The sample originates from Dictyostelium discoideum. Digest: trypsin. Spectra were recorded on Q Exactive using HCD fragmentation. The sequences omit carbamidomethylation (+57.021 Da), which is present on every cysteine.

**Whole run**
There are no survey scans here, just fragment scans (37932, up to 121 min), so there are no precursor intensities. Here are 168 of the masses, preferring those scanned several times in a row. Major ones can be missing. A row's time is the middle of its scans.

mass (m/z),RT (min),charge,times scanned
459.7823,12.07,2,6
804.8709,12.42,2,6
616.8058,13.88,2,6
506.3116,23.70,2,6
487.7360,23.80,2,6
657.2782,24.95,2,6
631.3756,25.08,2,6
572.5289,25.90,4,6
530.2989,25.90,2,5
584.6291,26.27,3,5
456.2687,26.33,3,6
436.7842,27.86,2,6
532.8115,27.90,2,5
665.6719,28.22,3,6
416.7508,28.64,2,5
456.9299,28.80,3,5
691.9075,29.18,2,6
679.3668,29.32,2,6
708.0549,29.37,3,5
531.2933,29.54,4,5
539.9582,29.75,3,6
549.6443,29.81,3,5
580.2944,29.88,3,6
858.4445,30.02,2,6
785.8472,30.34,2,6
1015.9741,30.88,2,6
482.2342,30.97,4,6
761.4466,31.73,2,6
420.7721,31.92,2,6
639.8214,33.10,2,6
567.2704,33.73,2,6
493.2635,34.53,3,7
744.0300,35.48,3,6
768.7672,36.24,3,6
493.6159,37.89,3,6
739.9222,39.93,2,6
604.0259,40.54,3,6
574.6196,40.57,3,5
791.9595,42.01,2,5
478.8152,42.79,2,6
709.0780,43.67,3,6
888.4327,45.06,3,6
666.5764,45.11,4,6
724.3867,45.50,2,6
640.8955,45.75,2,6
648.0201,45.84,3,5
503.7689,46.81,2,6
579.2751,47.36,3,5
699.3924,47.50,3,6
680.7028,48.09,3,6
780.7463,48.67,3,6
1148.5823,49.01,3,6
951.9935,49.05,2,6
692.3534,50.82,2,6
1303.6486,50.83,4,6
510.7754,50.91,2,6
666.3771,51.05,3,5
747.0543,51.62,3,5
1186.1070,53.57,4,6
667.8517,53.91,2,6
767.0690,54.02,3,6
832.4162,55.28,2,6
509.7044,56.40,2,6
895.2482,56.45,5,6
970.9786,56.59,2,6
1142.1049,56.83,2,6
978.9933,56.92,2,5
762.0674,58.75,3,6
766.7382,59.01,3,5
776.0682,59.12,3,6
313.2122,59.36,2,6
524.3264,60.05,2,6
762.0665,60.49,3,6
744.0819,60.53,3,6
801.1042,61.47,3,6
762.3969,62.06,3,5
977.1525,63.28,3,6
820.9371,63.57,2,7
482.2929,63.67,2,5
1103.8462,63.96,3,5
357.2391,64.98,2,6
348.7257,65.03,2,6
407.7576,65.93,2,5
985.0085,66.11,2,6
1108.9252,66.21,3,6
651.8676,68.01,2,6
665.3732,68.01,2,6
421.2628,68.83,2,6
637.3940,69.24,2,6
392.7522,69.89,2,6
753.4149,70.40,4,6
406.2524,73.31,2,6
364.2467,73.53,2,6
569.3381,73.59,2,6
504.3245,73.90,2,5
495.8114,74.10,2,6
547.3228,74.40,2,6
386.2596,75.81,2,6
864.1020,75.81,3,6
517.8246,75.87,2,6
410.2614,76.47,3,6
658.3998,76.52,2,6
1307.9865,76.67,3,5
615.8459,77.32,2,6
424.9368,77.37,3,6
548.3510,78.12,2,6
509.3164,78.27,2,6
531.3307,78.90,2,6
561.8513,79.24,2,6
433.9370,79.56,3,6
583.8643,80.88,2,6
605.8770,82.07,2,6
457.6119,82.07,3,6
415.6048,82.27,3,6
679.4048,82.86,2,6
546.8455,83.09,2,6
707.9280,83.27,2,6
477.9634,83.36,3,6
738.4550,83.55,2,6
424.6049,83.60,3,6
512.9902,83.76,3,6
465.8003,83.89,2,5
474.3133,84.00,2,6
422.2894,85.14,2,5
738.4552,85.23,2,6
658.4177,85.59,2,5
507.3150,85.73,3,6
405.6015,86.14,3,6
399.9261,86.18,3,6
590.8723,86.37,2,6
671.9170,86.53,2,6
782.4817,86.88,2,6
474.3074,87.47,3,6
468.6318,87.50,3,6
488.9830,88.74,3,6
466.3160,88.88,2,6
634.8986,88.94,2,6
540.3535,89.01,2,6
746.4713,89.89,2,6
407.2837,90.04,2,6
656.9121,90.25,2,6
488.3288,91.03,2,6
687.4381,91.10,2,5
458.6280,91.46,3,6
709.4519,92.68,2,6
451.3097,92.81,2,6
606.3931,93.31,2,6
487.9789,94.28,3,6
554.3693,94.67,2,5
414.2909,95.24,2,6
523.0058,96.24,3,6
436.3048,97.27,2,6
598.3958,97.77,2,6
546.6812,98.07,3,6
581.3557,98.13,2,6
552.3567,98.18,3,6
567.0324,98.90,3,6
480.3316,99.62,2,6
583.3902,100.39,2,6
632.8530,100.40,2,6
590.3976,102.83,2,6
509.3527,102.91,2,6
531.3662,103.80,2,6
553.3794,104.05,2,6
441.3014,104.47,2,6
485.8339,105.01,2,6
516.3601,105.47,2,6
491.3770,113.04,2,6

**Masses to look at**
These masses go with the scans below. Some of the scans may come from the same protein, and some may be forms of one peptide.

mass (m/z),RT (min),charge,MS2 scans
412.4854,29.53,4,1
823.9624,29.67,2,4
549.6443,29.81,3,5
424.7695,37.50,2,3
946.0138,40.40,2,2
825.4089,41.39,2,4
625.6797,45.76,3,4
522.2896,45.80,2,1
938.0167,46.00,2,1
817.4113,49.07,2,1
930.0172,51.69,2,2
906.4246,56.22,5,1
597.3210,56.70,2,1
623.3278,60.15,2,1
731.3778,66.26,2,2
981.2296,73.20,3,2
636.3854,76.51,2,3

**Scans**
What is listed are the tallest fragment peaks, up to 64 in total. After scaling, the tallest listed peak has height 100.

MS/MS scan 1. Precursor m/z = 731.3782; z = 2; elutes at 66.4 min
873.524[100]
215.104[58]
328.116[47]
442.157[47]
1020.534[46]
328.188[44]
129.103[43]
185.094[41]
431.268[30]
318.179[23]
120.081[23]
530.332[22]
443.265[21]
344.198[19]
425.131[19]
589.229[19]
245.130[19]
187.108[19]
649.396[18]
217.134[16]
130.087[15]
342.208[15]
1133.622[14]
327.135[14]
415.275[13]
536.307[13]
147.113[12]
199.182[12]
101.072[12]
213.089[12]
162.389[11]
Identified fragments: 147.113 (y1 +K) | 318.179 (y3 +GN) | 431.268 (y4 +L) | 530.332 (y5 +V) | 873.524 (y8 +PFV) | 213.089 (b2 +DP) | 328.116 (b3 +D) | 442.157 (b4 +N) | 589.229 (b5 +F) | 129.103 (y1-H2O) | 130.087 (y1-NH3) | 425.131 (b4-NH3) | 185.094 (a2) | 217.134 (int. FP-CO) | 245.130 (int. FP) | 327.135 (int. PDN) | 344.198 (int. PFV) | 443.265 (int. PFVV) | 120.081 (immonium F)
Candidate: DPDNFPFVVLGNK
Probability correct: 99%
Looks chimeric with: VDLLNQEIEFLK [z=2] - 215.104 (b2) | 328.188 (b3) | 536.307 (y4) | 649.396 (y5) | 1133.622 (y9)

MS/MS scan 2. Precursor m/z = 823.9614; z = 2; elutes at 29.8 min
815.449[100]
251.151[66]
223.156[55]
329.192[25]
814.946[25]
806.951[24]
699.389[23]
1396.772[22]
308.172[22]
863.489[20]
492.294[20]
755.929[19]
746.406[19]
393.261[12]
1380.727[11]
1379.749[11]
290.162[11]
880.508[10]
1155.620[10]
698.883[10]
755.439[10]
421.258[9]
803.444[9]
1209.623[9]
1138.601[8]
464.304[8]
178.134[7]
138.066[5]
Identified fragments: 329.192 (y3 +PGR) | 880.508 (y9) | 1155.620 (y12 +STS) | 1396.772 (y15 +GLA) | 698.883 (y15++) | 755.439 (y16++ +L) | 251.151 (b2 +HL) | 308.172 (b3 +G) | 421.258 (b4 +L) | 492.294 (b5 +A) | 863.489 (y9-NH3) | 1138.601 (y12-NH3) | 1209.623 (y13-NH3) | 1379.749 (y15-NH3) | 290.162 (b3-H2O) | 699.389 (b15-H2O++) | 223.156 (a2) | 393.261 (a4) | 814.946 (parent-H2O++) | 815.449 (parent-NH3++)
Candidate: HLGLASTSPLAGGRPGR
Probability correct: 90%

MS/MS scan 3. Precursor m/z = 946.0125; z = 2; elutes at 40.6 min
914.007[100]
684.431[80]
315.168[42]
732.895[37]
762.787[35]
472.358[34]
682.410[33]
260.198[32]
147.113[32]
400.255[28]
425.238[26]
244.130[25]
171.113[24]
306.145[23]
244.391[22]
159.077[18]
Identified fragments: 147.113 (y1 +K) | 260.198 (y2 +I) | 684.431 (y6) | 159.077 (b2 +AS) | 315.168 (b4 +VG) | 914.007 (parent-CH4SO++) | 171.113 (int. GI) | 244.130 (int. SVG) | 425.238 (int. PDLV)
Candidate: ASVGISNM[Oxidation]GVM[Oxidation]KPDLVIK
Probability correct: 90%

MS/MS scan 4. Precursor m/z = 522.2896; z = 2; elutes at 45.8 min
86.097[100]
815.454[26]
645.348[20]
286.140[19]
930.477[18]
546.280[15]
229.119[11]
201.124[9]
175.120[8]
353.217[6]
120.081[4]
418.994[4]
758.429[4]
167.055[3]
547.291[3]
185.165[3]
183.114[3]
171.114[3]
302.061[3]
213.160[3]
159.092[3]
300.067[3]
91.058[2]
Identified fragments: 175.120 (y1 +R) | 546.280 (y4 +NWA) | 645.348 (y5 +V) | 758.429 (y6 +L) | 815.454 (y7 +G) | 930.477 (y8 +D) | 229.119 (b2 +ID) | 286.140 (b3 +G) | 201.124 (a2) | 171.114 (int. GL) | 185.165 (int. LV-CO) | 213.160 (int. LV) | 86.097 (immonium L/I) | 159.092 (immonium W)
Candidate: IDGLVNWAR
Probability correct: 99%

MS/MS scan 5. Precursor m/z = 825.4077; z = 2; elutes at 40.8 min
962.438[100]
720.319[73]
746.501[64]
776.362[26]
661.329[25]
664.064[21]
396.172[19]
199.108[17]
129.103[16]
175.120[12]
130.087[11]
Identified fragments: 175.120 (y1 +R) | 661.329 (y6) | 776.362 (y7 +D) | 962.438 (y8 +W)
Candidate: VVTM[Oxidation]QIWDTAGQER
Probability correct: 90%

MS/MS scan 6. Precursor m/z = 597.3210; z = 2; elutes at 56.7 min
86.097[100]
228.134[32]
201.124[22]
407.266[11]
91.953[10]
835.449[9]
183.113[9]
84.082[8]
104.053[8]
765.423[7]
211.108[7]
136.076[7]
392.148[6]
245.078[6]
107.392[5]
Identified fragments: 407.266 (y3 +FIK) | 835.449 (y7) | 228.134 (b2 +IN) | 211.108 (b2-NH3) | 245.078 (int. DE) | 392.148 (int. DEF) | 84.082 (immonium K-NH3) | 86.097 (immonium L/I) | 104.053 (immonium M)
Candidate: INMALDEFIK
Probability correct: 75%

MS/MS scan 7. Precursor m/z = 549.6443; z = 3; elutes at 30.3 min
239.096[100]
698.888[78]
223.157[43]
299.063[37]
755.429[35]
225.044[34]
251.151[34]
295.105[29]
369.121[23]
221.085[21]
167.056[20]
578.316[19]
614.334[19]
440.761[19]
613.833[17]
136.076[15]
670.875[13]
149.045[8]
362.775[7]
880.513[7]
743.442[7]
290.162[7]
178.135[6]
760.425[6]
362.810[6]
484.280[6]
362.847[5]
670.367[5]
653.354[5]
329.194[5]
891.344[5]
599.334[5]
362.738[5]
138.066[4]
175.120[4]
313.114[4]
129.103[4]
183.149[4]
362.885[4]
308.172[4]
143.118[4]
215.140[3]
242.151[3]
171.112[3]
The same neutral mass as scan 2, at another charge. Shared peaks include scan 2's b2, b3, y3, y9, y15++ and y16++.
Identified fragments: 175.120 (y1 +R) | 329.194 (y3 +PG) | 599.334 (y6 +GGR) | 670.367 (y7 +A) | 880.513 (y9 +PL) | 440.761 (y9++) | 484.280 (y10++ +S) | 578.316 (y12++ +ST) | 613.833 (y13++ +A) | 698.888 (y15++ +GL) | 755.429 (y16++ +L) | 251.151 (b2 +HL) | 308.172 (b3 +G) | 290.162 (b6++ +LAS) | 653.354 (y7-NH3) | 223.157 (a2) | 143.118 (int. LG-CO) | 171.112 (int. LG) | 242.151 (int. GLA) | 614.334 (y13++ 13C)
Candidate: HLGLASTSPLAGGRPGR
Probability correct: 99%

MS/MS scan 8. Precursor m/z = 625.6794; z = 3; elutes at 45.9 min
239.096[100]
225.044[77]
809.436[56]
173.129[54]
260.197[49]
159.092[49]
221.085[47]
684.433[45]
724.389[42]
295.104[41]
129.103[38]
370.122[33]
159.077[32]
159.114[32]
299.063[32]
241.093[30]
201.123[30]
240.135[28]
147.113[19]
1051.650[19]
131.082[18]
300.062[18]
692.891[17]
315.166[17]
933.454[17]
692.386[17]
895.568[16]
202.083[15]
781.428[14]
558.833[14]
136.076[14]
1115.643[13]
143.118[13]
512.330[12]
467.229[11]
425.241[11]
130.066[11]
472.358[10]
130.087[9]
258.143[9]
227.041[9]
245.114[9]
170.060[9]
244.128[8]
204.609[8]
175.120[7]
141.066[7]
Compared with scan 3, the neutral mass is about 15.99 Da lighter. Shared peaks include scan 3's b2, b4, y1, y2 and y6.
Identified fragments: 147.113 (y1 +K) | 260.197 (y2 +I) | 472.358 (y4 +LV) | 684.433 (y6 +PD) | 1115.643 (y10) | 724.389 (y13++ +SNM) | 809.436 (y15++ +GI) | 159.077 (b2 +AS) | 258.143 (b3 +V) | 315.166 (b4 +G) | 129.103 (y1-H2O) | 130.087 (y1-NH3) | 895.568 (y8-CH4SO) | 1051.650 (y10-CH4SO) | 692.386 (y13-CH4SO++) | 141.066 (b2-H2O) | 240.135 (b3-H2O) | 131.082 (a2) | 244.128 (int. SVG) | 425.241 (int. PDLV) | 692.891 (y13-CH4SO++ 13C)
Candidate: ASVGISNMGVM[Oxidation]KPDLVIK
Probability correct: 95%
Lower-ranked matches: ASVGISNM[Oxidation]GVMKPDLVIK 5%
The site of the modification is ambiguous.

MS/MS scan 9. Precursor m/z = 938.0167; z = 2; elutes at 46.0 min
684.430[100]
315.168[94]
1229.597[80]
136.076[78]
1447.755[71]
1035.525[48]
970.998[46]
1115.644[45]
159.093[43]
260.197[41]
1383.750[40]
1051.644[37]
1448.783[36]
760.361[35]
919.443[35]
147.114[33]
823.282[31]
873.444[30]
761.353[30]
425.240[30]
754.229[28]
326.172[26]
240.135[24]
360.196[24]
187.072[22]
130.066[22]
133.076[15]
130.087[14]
The same neutral mass as scan 8, at another charge and at about the same time. Recurring here: scan 8's b4, y1, y2, y6 and y10.
Identified fragments: 147.114 (y1 +K) | 260.197 (y2 +I) | 684.430 (y6) | 1115.644 (y10) | 1447.755 (y13 +SNM) | 315.168 (b4) | 760.361 (b8) | 130.087 (y1-NH3) | 1051.644 (y10-CH4SO) | 240.135 (b3-H2O) | 326.172 (int. PDL) | 425.240 (int. PDLV)
Candidate: ASVGISNMGVM[Oxidation]KPDLVIK
Probability correct: 90%

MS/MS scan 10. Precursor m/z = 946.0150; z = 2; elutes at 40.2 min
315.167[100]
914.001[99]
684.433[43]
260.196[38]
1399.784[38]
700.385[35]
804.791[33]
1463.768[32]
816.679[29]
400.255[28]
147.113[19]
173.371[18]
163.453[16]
Same precursor as scan 3 and at about the same time. Recurring here: that scan's b4, y1, y2 and y6.
Identified fragments: 147.113 (y1 +K) | 260.196 (y2 +I) | 684.433 (y6) | 1463.768 (y13) | 315.167 (b4)
Candidate: ASVGISNM[Oxidation]GVM[Oxidation]KPDLVIK
Probability correct: 90%

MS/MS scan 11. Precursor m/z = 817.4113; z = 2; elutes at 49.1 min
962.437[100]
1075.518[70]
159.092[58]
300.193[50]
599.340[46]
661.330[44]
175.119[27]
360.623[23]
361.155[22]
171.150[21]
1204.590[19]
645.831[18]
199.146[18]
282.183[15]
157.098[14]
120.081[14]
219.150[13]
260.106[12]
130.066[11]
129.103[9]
Against scan 5, the neutral mass is about 15.99 Da lighter. Recurring here: that scan's y1, y6 and y8.
Identified fragments: 175.119 (y1 +R) | 661.330 (y6) | 962.437 (y8 +WD) | 1075.518 (y9 +I) | 199.146 (b2 +VV) | 300.193 (b3 +T) | 282.183 (b3-H2O) | 171.150 (a2) | 260.106 (int. MQ) | 361.155 (int. TMQ) | 159.092 (immonium W)
Candidate: VVTMQIWDTAGQER
Probability correct: 90%

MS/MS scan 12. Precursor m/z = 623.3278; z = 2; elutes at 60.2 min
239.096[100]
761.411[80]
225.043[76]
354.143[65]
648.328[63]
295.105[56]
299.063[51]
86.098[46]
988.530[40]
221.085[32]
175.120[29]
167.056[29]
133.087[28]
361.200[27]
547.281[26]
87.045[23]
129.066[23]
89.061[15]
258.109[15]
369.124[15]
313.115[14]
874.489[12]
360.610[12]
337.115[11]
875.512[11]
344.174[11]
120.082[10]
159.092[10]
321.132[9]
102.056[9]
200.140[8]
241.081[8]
Identified fragments: 175.120 (y1 +R) | 361.200 (y2 +W) | 547.281 (y3 +W) | 648.328 (y4 +T) | 761.411 (y5 +L) | 874.489 (y6 +L) | 988.530 (y7 +N) | 258.109 (b2 +EQ) | 344.174 (y2-NH3) | 241.081 (b2-NH3) | 354.143 (b3-H2O) | 102.056 (a1) | 86.098 (immonium L/I) | 159.092 (immonium W)
Candidate: EQNLLTWWR
Probability correct: 99%

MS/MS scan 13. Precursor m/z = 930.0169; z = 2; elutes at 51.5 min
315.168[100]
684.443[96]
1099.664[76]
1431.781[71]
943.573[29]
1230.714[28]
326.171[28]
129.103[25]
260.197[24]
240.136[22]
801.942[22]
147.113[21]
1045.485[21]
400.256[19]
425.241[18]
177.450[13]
Against scan 8, this peptide measures about 16.00 Da lighter. The peaks in common include scan 8's b4, y1, y2 and y6. Moved by the same mass: scan 8's y10 to 1099.664.
Identified fragments: 147.113 (y1 +K) | 260.197 (y2 +I) | 684.443 (y6) | 943.573 (y8 +MK) | 1099.664 (y10 +GV) | 1230.714 (y11 +M) | 1431.781 (y13 +SN) | 315.168 (b4) | 129.103 (y1-H2O) | 240.136 (b3-H2O) | 326.171 (int. PDL) | 425.241 (int. PDLV)
Candidate: ASVGISNMGVMKPDLVIK
Probability correct: 90%

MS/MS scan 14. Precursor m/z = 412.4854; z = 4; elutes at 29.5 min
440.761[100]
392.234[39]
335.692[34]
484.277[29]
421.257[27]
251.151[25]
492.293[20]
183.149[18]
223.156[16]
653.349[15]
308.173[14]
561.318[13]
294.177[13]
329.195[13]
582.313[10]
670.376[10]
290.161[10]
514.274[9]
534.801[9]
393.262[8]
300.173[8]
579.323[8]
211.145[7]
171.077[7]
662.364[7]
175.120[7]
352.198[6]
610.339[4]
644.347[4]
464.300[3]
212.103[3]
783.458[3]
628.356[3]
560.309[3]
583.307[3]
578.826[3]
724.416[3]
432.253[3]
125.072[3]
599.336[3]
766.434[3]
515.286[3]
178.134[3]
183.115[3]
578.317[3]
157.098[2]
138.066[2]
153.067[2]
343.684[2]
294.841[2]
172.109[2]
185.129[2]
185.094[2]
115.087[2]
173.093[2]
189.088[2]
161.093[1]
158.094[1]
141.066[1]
Same neutral mass as scan 7, in a different charge state. Shared peaks include that scan's b3, y1, y3, y6, y7, y9++, y10++ and y12++.
Identified fragments: 175.120 (y1 +R) | 329.195 (y3 +PG) | 599.336 (y6 +GGR) | 300.173 (y6++) | 670.376 (y7 +A) | 335.692 (y7++) | 783.458 (y8 +L) | 392.234 (y8++) | 440.761 (y9++ +P) | 294.177 (y9+++) | 484.277 (y10++ +S) | 534.801 (y11++ +T) | 578.317 (y12++ +S) | 251.151 (b2 +HL) | 308.173 (b3 +G) | 421.257 (b4 +L) | 492.293 (b5 +A) | 579.323 (b6 +S) | 158.094 (y1-NH3) | 582.313 (y6-NH3) | 653.349 (y7-NH3) | 766.434 (y8-NH3) | 561.318 (b6-H2O) | 662.364 (b7-H2O) | 223.156 (a2) | 393.262 (a4) | 464.300 (a5) | 157.098 (int. SP-CO) | 161.093 (int. ST-CO) | 171.077 (int. ST-H2O) | 183.149 (int. PL-CO) | 185.094 (int. SP) | 185.129 (int. LA) | 189.088 (int. ST) | 211.145 (int. PL)
Candidate: HLGLASTSPLAGGRPGR
Probability correct: 99%

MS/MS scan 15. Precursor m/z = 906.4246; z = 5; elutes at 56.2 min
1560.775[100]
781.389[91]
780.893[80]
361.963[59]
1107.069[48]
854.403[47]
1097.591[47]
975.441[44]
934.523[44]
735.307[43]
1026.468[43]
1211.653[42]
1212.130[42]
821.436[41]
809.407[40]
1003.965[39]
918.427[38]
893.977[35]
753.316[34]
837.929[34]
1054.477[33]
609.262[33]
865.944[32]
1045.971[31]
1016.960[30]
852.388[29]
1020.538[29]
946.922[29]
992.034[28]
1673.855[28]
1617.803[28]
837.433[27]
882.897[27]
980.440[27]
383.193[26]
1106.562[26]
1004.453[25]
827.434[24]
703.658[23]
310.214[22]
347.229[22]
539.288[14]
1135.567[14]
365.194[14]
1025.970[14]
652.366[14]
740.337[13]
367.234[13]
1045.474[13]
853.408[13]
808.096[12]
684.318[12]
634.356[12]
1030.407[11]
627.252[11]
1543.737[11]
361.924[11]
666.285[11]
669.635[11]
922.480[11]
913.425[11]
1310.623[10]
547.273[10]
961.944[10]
Identified fragments: none
Candidate: not identified

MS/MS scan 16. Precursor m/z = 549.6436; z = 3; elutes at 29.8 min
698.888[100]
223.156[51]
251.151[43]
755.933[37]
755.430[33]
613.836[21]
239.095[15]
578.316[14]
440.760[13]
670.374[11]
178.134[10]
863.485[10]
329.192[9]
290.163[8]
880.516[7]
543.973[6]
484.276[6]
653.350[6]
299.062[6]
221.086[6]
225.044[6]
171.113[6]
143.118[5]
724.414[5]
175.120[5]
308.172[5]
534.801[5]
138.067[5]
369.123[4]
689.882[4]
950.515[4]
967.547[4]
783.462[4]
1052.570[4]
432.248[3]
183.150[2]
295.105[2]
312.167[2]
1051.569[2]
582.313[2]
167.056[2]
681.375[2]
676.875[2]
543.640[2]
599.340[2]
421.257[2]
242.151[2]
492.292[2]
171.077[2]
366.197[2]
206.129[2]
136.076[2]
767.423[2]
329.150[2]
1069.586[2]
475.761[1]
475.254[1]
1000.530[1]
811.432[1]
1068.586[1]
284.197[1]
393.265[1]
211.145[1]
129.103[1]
Same neutral mass as scan 2, at another charge and at about the same time. Shared peaks include that scan's b2, b3, b4, b5, y3, y9, y15++ and y16++.
Identified fragments: 175.120 (y1 +R) | 329.192 (y3 +PG) | 599.340 (y6 +GGR) | 670.374 (y7 +A) | 783.462 (y8 +L) | 880.516 (y9 +P) | 440.760 (y9++) | 967.547 (y10 +S) | 484.276 (y10++) | 1068.586 (y11 +T) | 534.801 (y11++) | 578.316 (y12++ +S) | 613.836 (y13++ +A) | 698.888 (y15++ +GL) | 755.430 (y16++ +L) | 251.151 (b2 +HL) | 308.172 (b3 +G) | 421.257 (b4 +L) | 492.292 (b5 +A) | 312.167 (y3-NH3) | 582.313 (y6-NH3) | 653.350 (y7-NH3) | 863.485 (y9-NH3) | 432.248 (y9-NH3++) | 950.515 (y10-NH3) | 475.761 (y10-NH3++) | 1051.569 (y11-NH3) | 689.882 (y15-H2O++) | 223.156 (a2) | 393.265 (a4) | 543.640 (parent-H2O+++) | 143.118 (int. LG-CO) | 171.113 (int. LG) | 183.150 (int. PL-CO) | 211.145 (int. PL) | 242.151 (int. GLA) | 284.197 (int. LGL) | 755.933 (y16++ 13C) | 1069.586 (y11 13C)
Candidate: HLGLASTSPLAGGRPGR
Probability correct: 99%

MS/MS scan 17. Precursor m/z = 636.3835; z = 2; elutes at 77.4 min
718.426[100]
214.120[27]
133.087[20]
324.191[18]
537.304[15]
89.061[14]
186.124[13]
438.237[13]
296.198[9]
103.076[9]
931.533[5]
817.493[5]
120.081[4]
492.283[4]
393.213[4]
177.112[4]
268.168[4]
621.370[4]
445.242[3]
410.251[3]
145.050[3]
Identified fragments: 621.370 (y5) | 718.426 (y6 +P) | 817.493 (y7 +V) | 931.533 (y8 +N) | 324.191 (b3-NH3) | 438.237 (b4-NH3) | 537.304 (b5-NH3) | 186.124 (int. VN-CO) | 214.120 (int. VN) | 445.242 (int. PSFL) | 120.081 (immonium F)
Candidate: QLVNVPSFLVR
Probability correct: 90%

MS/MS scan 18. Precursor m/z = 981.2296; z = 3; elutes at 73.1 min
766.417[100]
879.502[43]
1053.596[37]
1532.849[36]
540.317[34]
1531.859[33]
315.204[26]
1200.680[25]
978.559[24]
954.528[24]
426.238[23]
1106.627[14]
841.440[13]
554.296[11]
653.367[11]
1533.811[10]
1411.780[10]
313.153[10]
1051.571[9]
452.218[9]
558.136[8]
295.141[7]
Identified fragments: 315.204 (y3 +PAK) | 540.317 (y5 +PQ) | 766.417 (y7 +PE) | 879.502 (y8 +I) | 978.559 (y9 +V) | 1106.627 (y10 +Q) | 1531.859 (y14) | 841.440 (b8) | 954.528 (b9 +L) | 1053.596 (b10 +V) | 1200.680 (b11 +F) | 426.238 (y4-NH3) | 295.141 (int. PTN-H2O) | 313.153 (int. PTN) | 452.218 (int. PEPQ) | 554.296 (int. PTNIQ) | 653.367 (int. PTNIQV)
Candidate: NAIKLEDGLVFPIPTNIQVIPEPQPAK
Probability correct: 90%

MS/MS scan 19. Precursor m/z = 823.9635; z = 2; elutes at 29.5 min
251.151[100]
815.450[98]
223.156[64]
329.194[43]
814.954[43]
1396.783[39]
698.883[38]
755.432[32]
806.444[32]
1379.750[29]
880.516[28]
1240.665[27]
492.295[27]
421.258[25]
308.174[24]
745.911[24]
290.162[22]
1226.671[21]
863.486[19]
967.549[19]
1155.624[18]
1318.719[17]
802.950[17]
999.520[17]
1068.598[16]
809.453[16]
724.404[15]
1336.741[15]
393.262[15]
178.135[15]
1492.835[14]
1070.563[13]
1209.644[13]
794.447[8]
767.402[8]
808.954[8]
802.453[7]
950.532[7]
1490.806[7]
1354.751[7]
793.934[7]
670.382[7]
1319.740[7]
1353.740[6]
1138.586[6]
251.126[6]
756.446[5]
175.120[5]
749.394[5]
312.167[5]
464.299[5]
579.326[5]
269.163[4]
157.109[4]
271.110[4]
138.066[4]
The same neutral mass as scan 14, in a different charge state and at about the same time. Recurring here: that scan's b2, b3, b4, b5, b6, y1, y3 and y7.
Identified fragments: 175.120 (y1 +R) | 329.194 (y3 +PG) | 670.382 (y7) | 880.516 (y9 +PL) | 967.549 (y10 +S) | 1068.598 (y11 +T) | 1155.624 (y12 +S) | 1226.671 (y13 +A) | 1396.783 (y15 +GL) | 698.883 (y15++) | 755.432 (y16++ +L) | 251.151 (b2 +HL) | 308.174 (b3 +G) | 421.258 (b4 +L) | 492.295 (b5 +A) | 579.326 (b6 +S) | 767.402 (b8 +TS) | 1318.719 (b14) | 157.109 (y1-H2O) | 312.167 (y3-NH3) | 863.486 (y9-NH3) | 1209.644 (y13-NH3) | 1379.750 (y15-NH3) | 1492.835 (y16-NH3) | 290.162 (b3-H2O) | 749.394 (b8-H2O) | 223.156 (a2) | 393.262 (a4) | 464.299 (a5) | 814.954 (parent-H2O++) | 815.450 (parent-NH3++)
Candidate: HLGLASTSPLAGGRPGR
Probability correct: 99%

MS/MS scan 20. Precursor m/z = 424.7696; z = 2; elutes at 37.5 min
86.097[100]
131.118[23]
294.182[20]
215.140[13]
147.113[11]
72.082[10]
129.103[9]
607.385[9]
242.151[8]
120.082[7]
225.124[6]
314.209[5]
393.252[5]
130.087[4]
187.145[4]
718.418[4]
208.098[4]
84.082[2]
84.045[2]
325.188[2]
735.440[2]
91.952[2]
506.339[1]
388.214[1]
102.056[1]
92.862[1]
Identified fragments: 147.113 (y1 +K) | 294.182 (y2 +F) | 393.252 (y3 +V) | 506.339 (y4 +L) | 607.385 (y5 +T) | 735.440 (y6 +Q) | 242.151 (b2 +LQ) | 129.103 (y1-H2O) | 130.087 (y1-NH3) | 718.418 (y6-NH3) | 225.124 (b2-NH3) | 325.188 (b3-H2O) | 187.145 (int. TL-CO) | 215.140 (int. TL) | 314.209 (int. TLV) | 72.082 (immonium V) | 84.045 (immonium Q-NH3) | 84.082 (immonium K-NH3) | 86.097 (immonium L/I) | 120.082 (immonium F)
Candidate: LQTLVFK
Probability correct: 95%

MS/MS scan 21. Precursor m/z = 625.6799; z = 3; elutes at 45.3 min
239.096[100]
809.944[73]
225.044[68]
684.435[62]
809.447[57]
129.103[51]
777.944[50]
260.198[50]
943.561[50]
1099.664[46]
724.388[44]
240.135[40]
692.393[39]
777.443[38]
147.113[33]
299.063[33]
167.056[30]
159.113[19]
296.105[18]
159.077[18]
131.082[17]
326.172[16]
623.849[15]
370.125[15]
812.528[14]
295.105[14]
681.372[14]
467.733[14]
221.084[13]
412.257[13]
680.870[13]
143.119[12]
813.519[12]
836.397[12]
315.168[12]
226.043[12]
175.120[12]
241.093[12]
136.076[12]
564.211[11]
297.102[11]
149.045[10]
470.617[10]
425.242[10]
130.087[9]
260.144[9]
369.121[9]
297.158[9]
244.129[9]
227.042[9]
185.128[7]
The same neutral mass as scan 9, in a different charge state. A modification may sit on another residue here, which would move the fragments between the two sites. The peaks in common include that scan's b4, y1, y2 and y6.
Identified fragments: 147.113 (y1 +K) | 260.198 (y2 +I) | 684.435 (y6) | 812.528 (y7 +K) | 943.561 (y8 +M) | 1099.664 (y10 +GV) | 623.849 (y11++ +M[Oxidation]) | 680.870 (y12++ +N) | 724.388 (y13++ +S) | 809.447 (y15++ +GI) | 159.077 (b2 +AS) | 315.168 (b4 +VG) | 129.103 (y1-H2O) | 130.087 (y1-NH3) | 692.393 (y13-CH4SO++) | 777.443 (y15-CH4SO++) | 240.135 (b3-H2O) | 297.158 (b4-H2O) | 131.082 (a2) | 244.129 (int. SVG) | 326.172 (int. PDL) | 425.242 (int. PDLV) | 681.372 (y12++ 13C) | 777.944 (y15-CH4SO++ 13C) | 809.944 (y15++ 13C)
Candidate: ASVGISNM[Oxidation]GVMKPDLVIK
Probability correct: 99%

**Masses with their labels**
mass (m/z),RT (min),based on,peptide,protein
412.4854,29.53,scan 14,HLGLASTSPLAGGRPGR,rps9
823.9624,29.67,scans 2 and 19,HLGLASTSPLAGGRPGR,rps9
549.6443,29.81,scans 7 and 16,HLGLASTSPLAGGRPGR,rps9
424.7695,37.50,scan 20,LQTLVFK,rps9
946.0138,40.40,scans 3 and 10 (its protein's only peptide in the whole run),ASVGISNM[Oxidation]GVM[Oxidation]KPDLVIK,vatP (rests on one peptide)
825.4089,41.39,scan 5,VVTM[Oxidation]QIWDTAGQER,rab7A
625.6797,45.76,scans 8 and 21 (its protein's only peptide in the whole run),ASVGISNM[Oxidation]GVMKPDLVIK,vatP (rests on one peptide)
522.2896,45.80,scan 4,IDGLVNWAR,ndufs7
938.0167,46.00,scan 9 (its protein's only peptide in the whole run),ASVGISNMGVM[Oxidation]KPDLVIK,vatP (rests on one peptide)
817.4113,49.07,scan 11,VVTMQIWDTAGQER,rab7A
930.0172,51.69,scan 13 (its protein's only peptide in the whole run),ASVGISNMGVMKPDLVIK,vatP (rests on one peptide)
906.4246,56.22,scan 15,unknown,-
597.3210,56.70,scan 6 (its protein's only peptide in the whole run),INMALDEFIK (uncertain),"Uncharacterized protein (Q54I40), if the peptide is right (rests on one peptide)"
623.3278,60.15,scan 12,EQNLLTWWR,ndufs7
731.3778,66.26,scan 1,DPDNFPFVVLGNK,rab7A
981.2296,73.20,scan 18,NAIKLEDGLVFPIPTNIQVIPEPQPAK,rab7A
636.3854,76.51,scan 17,QLVNVPSFLVR,rps9

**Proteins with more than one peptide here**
- Scans 1, 5, 11 and 18: 3 peptides of Ras-related protein Rab-7a (rab7A, P36411). These scans cover residues 56-69, 114-126 and 173-199 of its 203 residues.
- Scans 2, 7, 14, 16, 17, 19 and 20: 3 peptides of Small ribosomal subunit protein uS4 (rps9, P14132). These scans cover residues 106-112, 136-146 and 152-168 of its 185 residues.
- Scans 4 and 12: 2 peptides of NADH dehydrogenase [ubiquinone] iron-sulfur protein 7, mitochondrial (ndufs7, Q54NI6). These scans cover residues 32-40 and 169-177 of its 178 residues.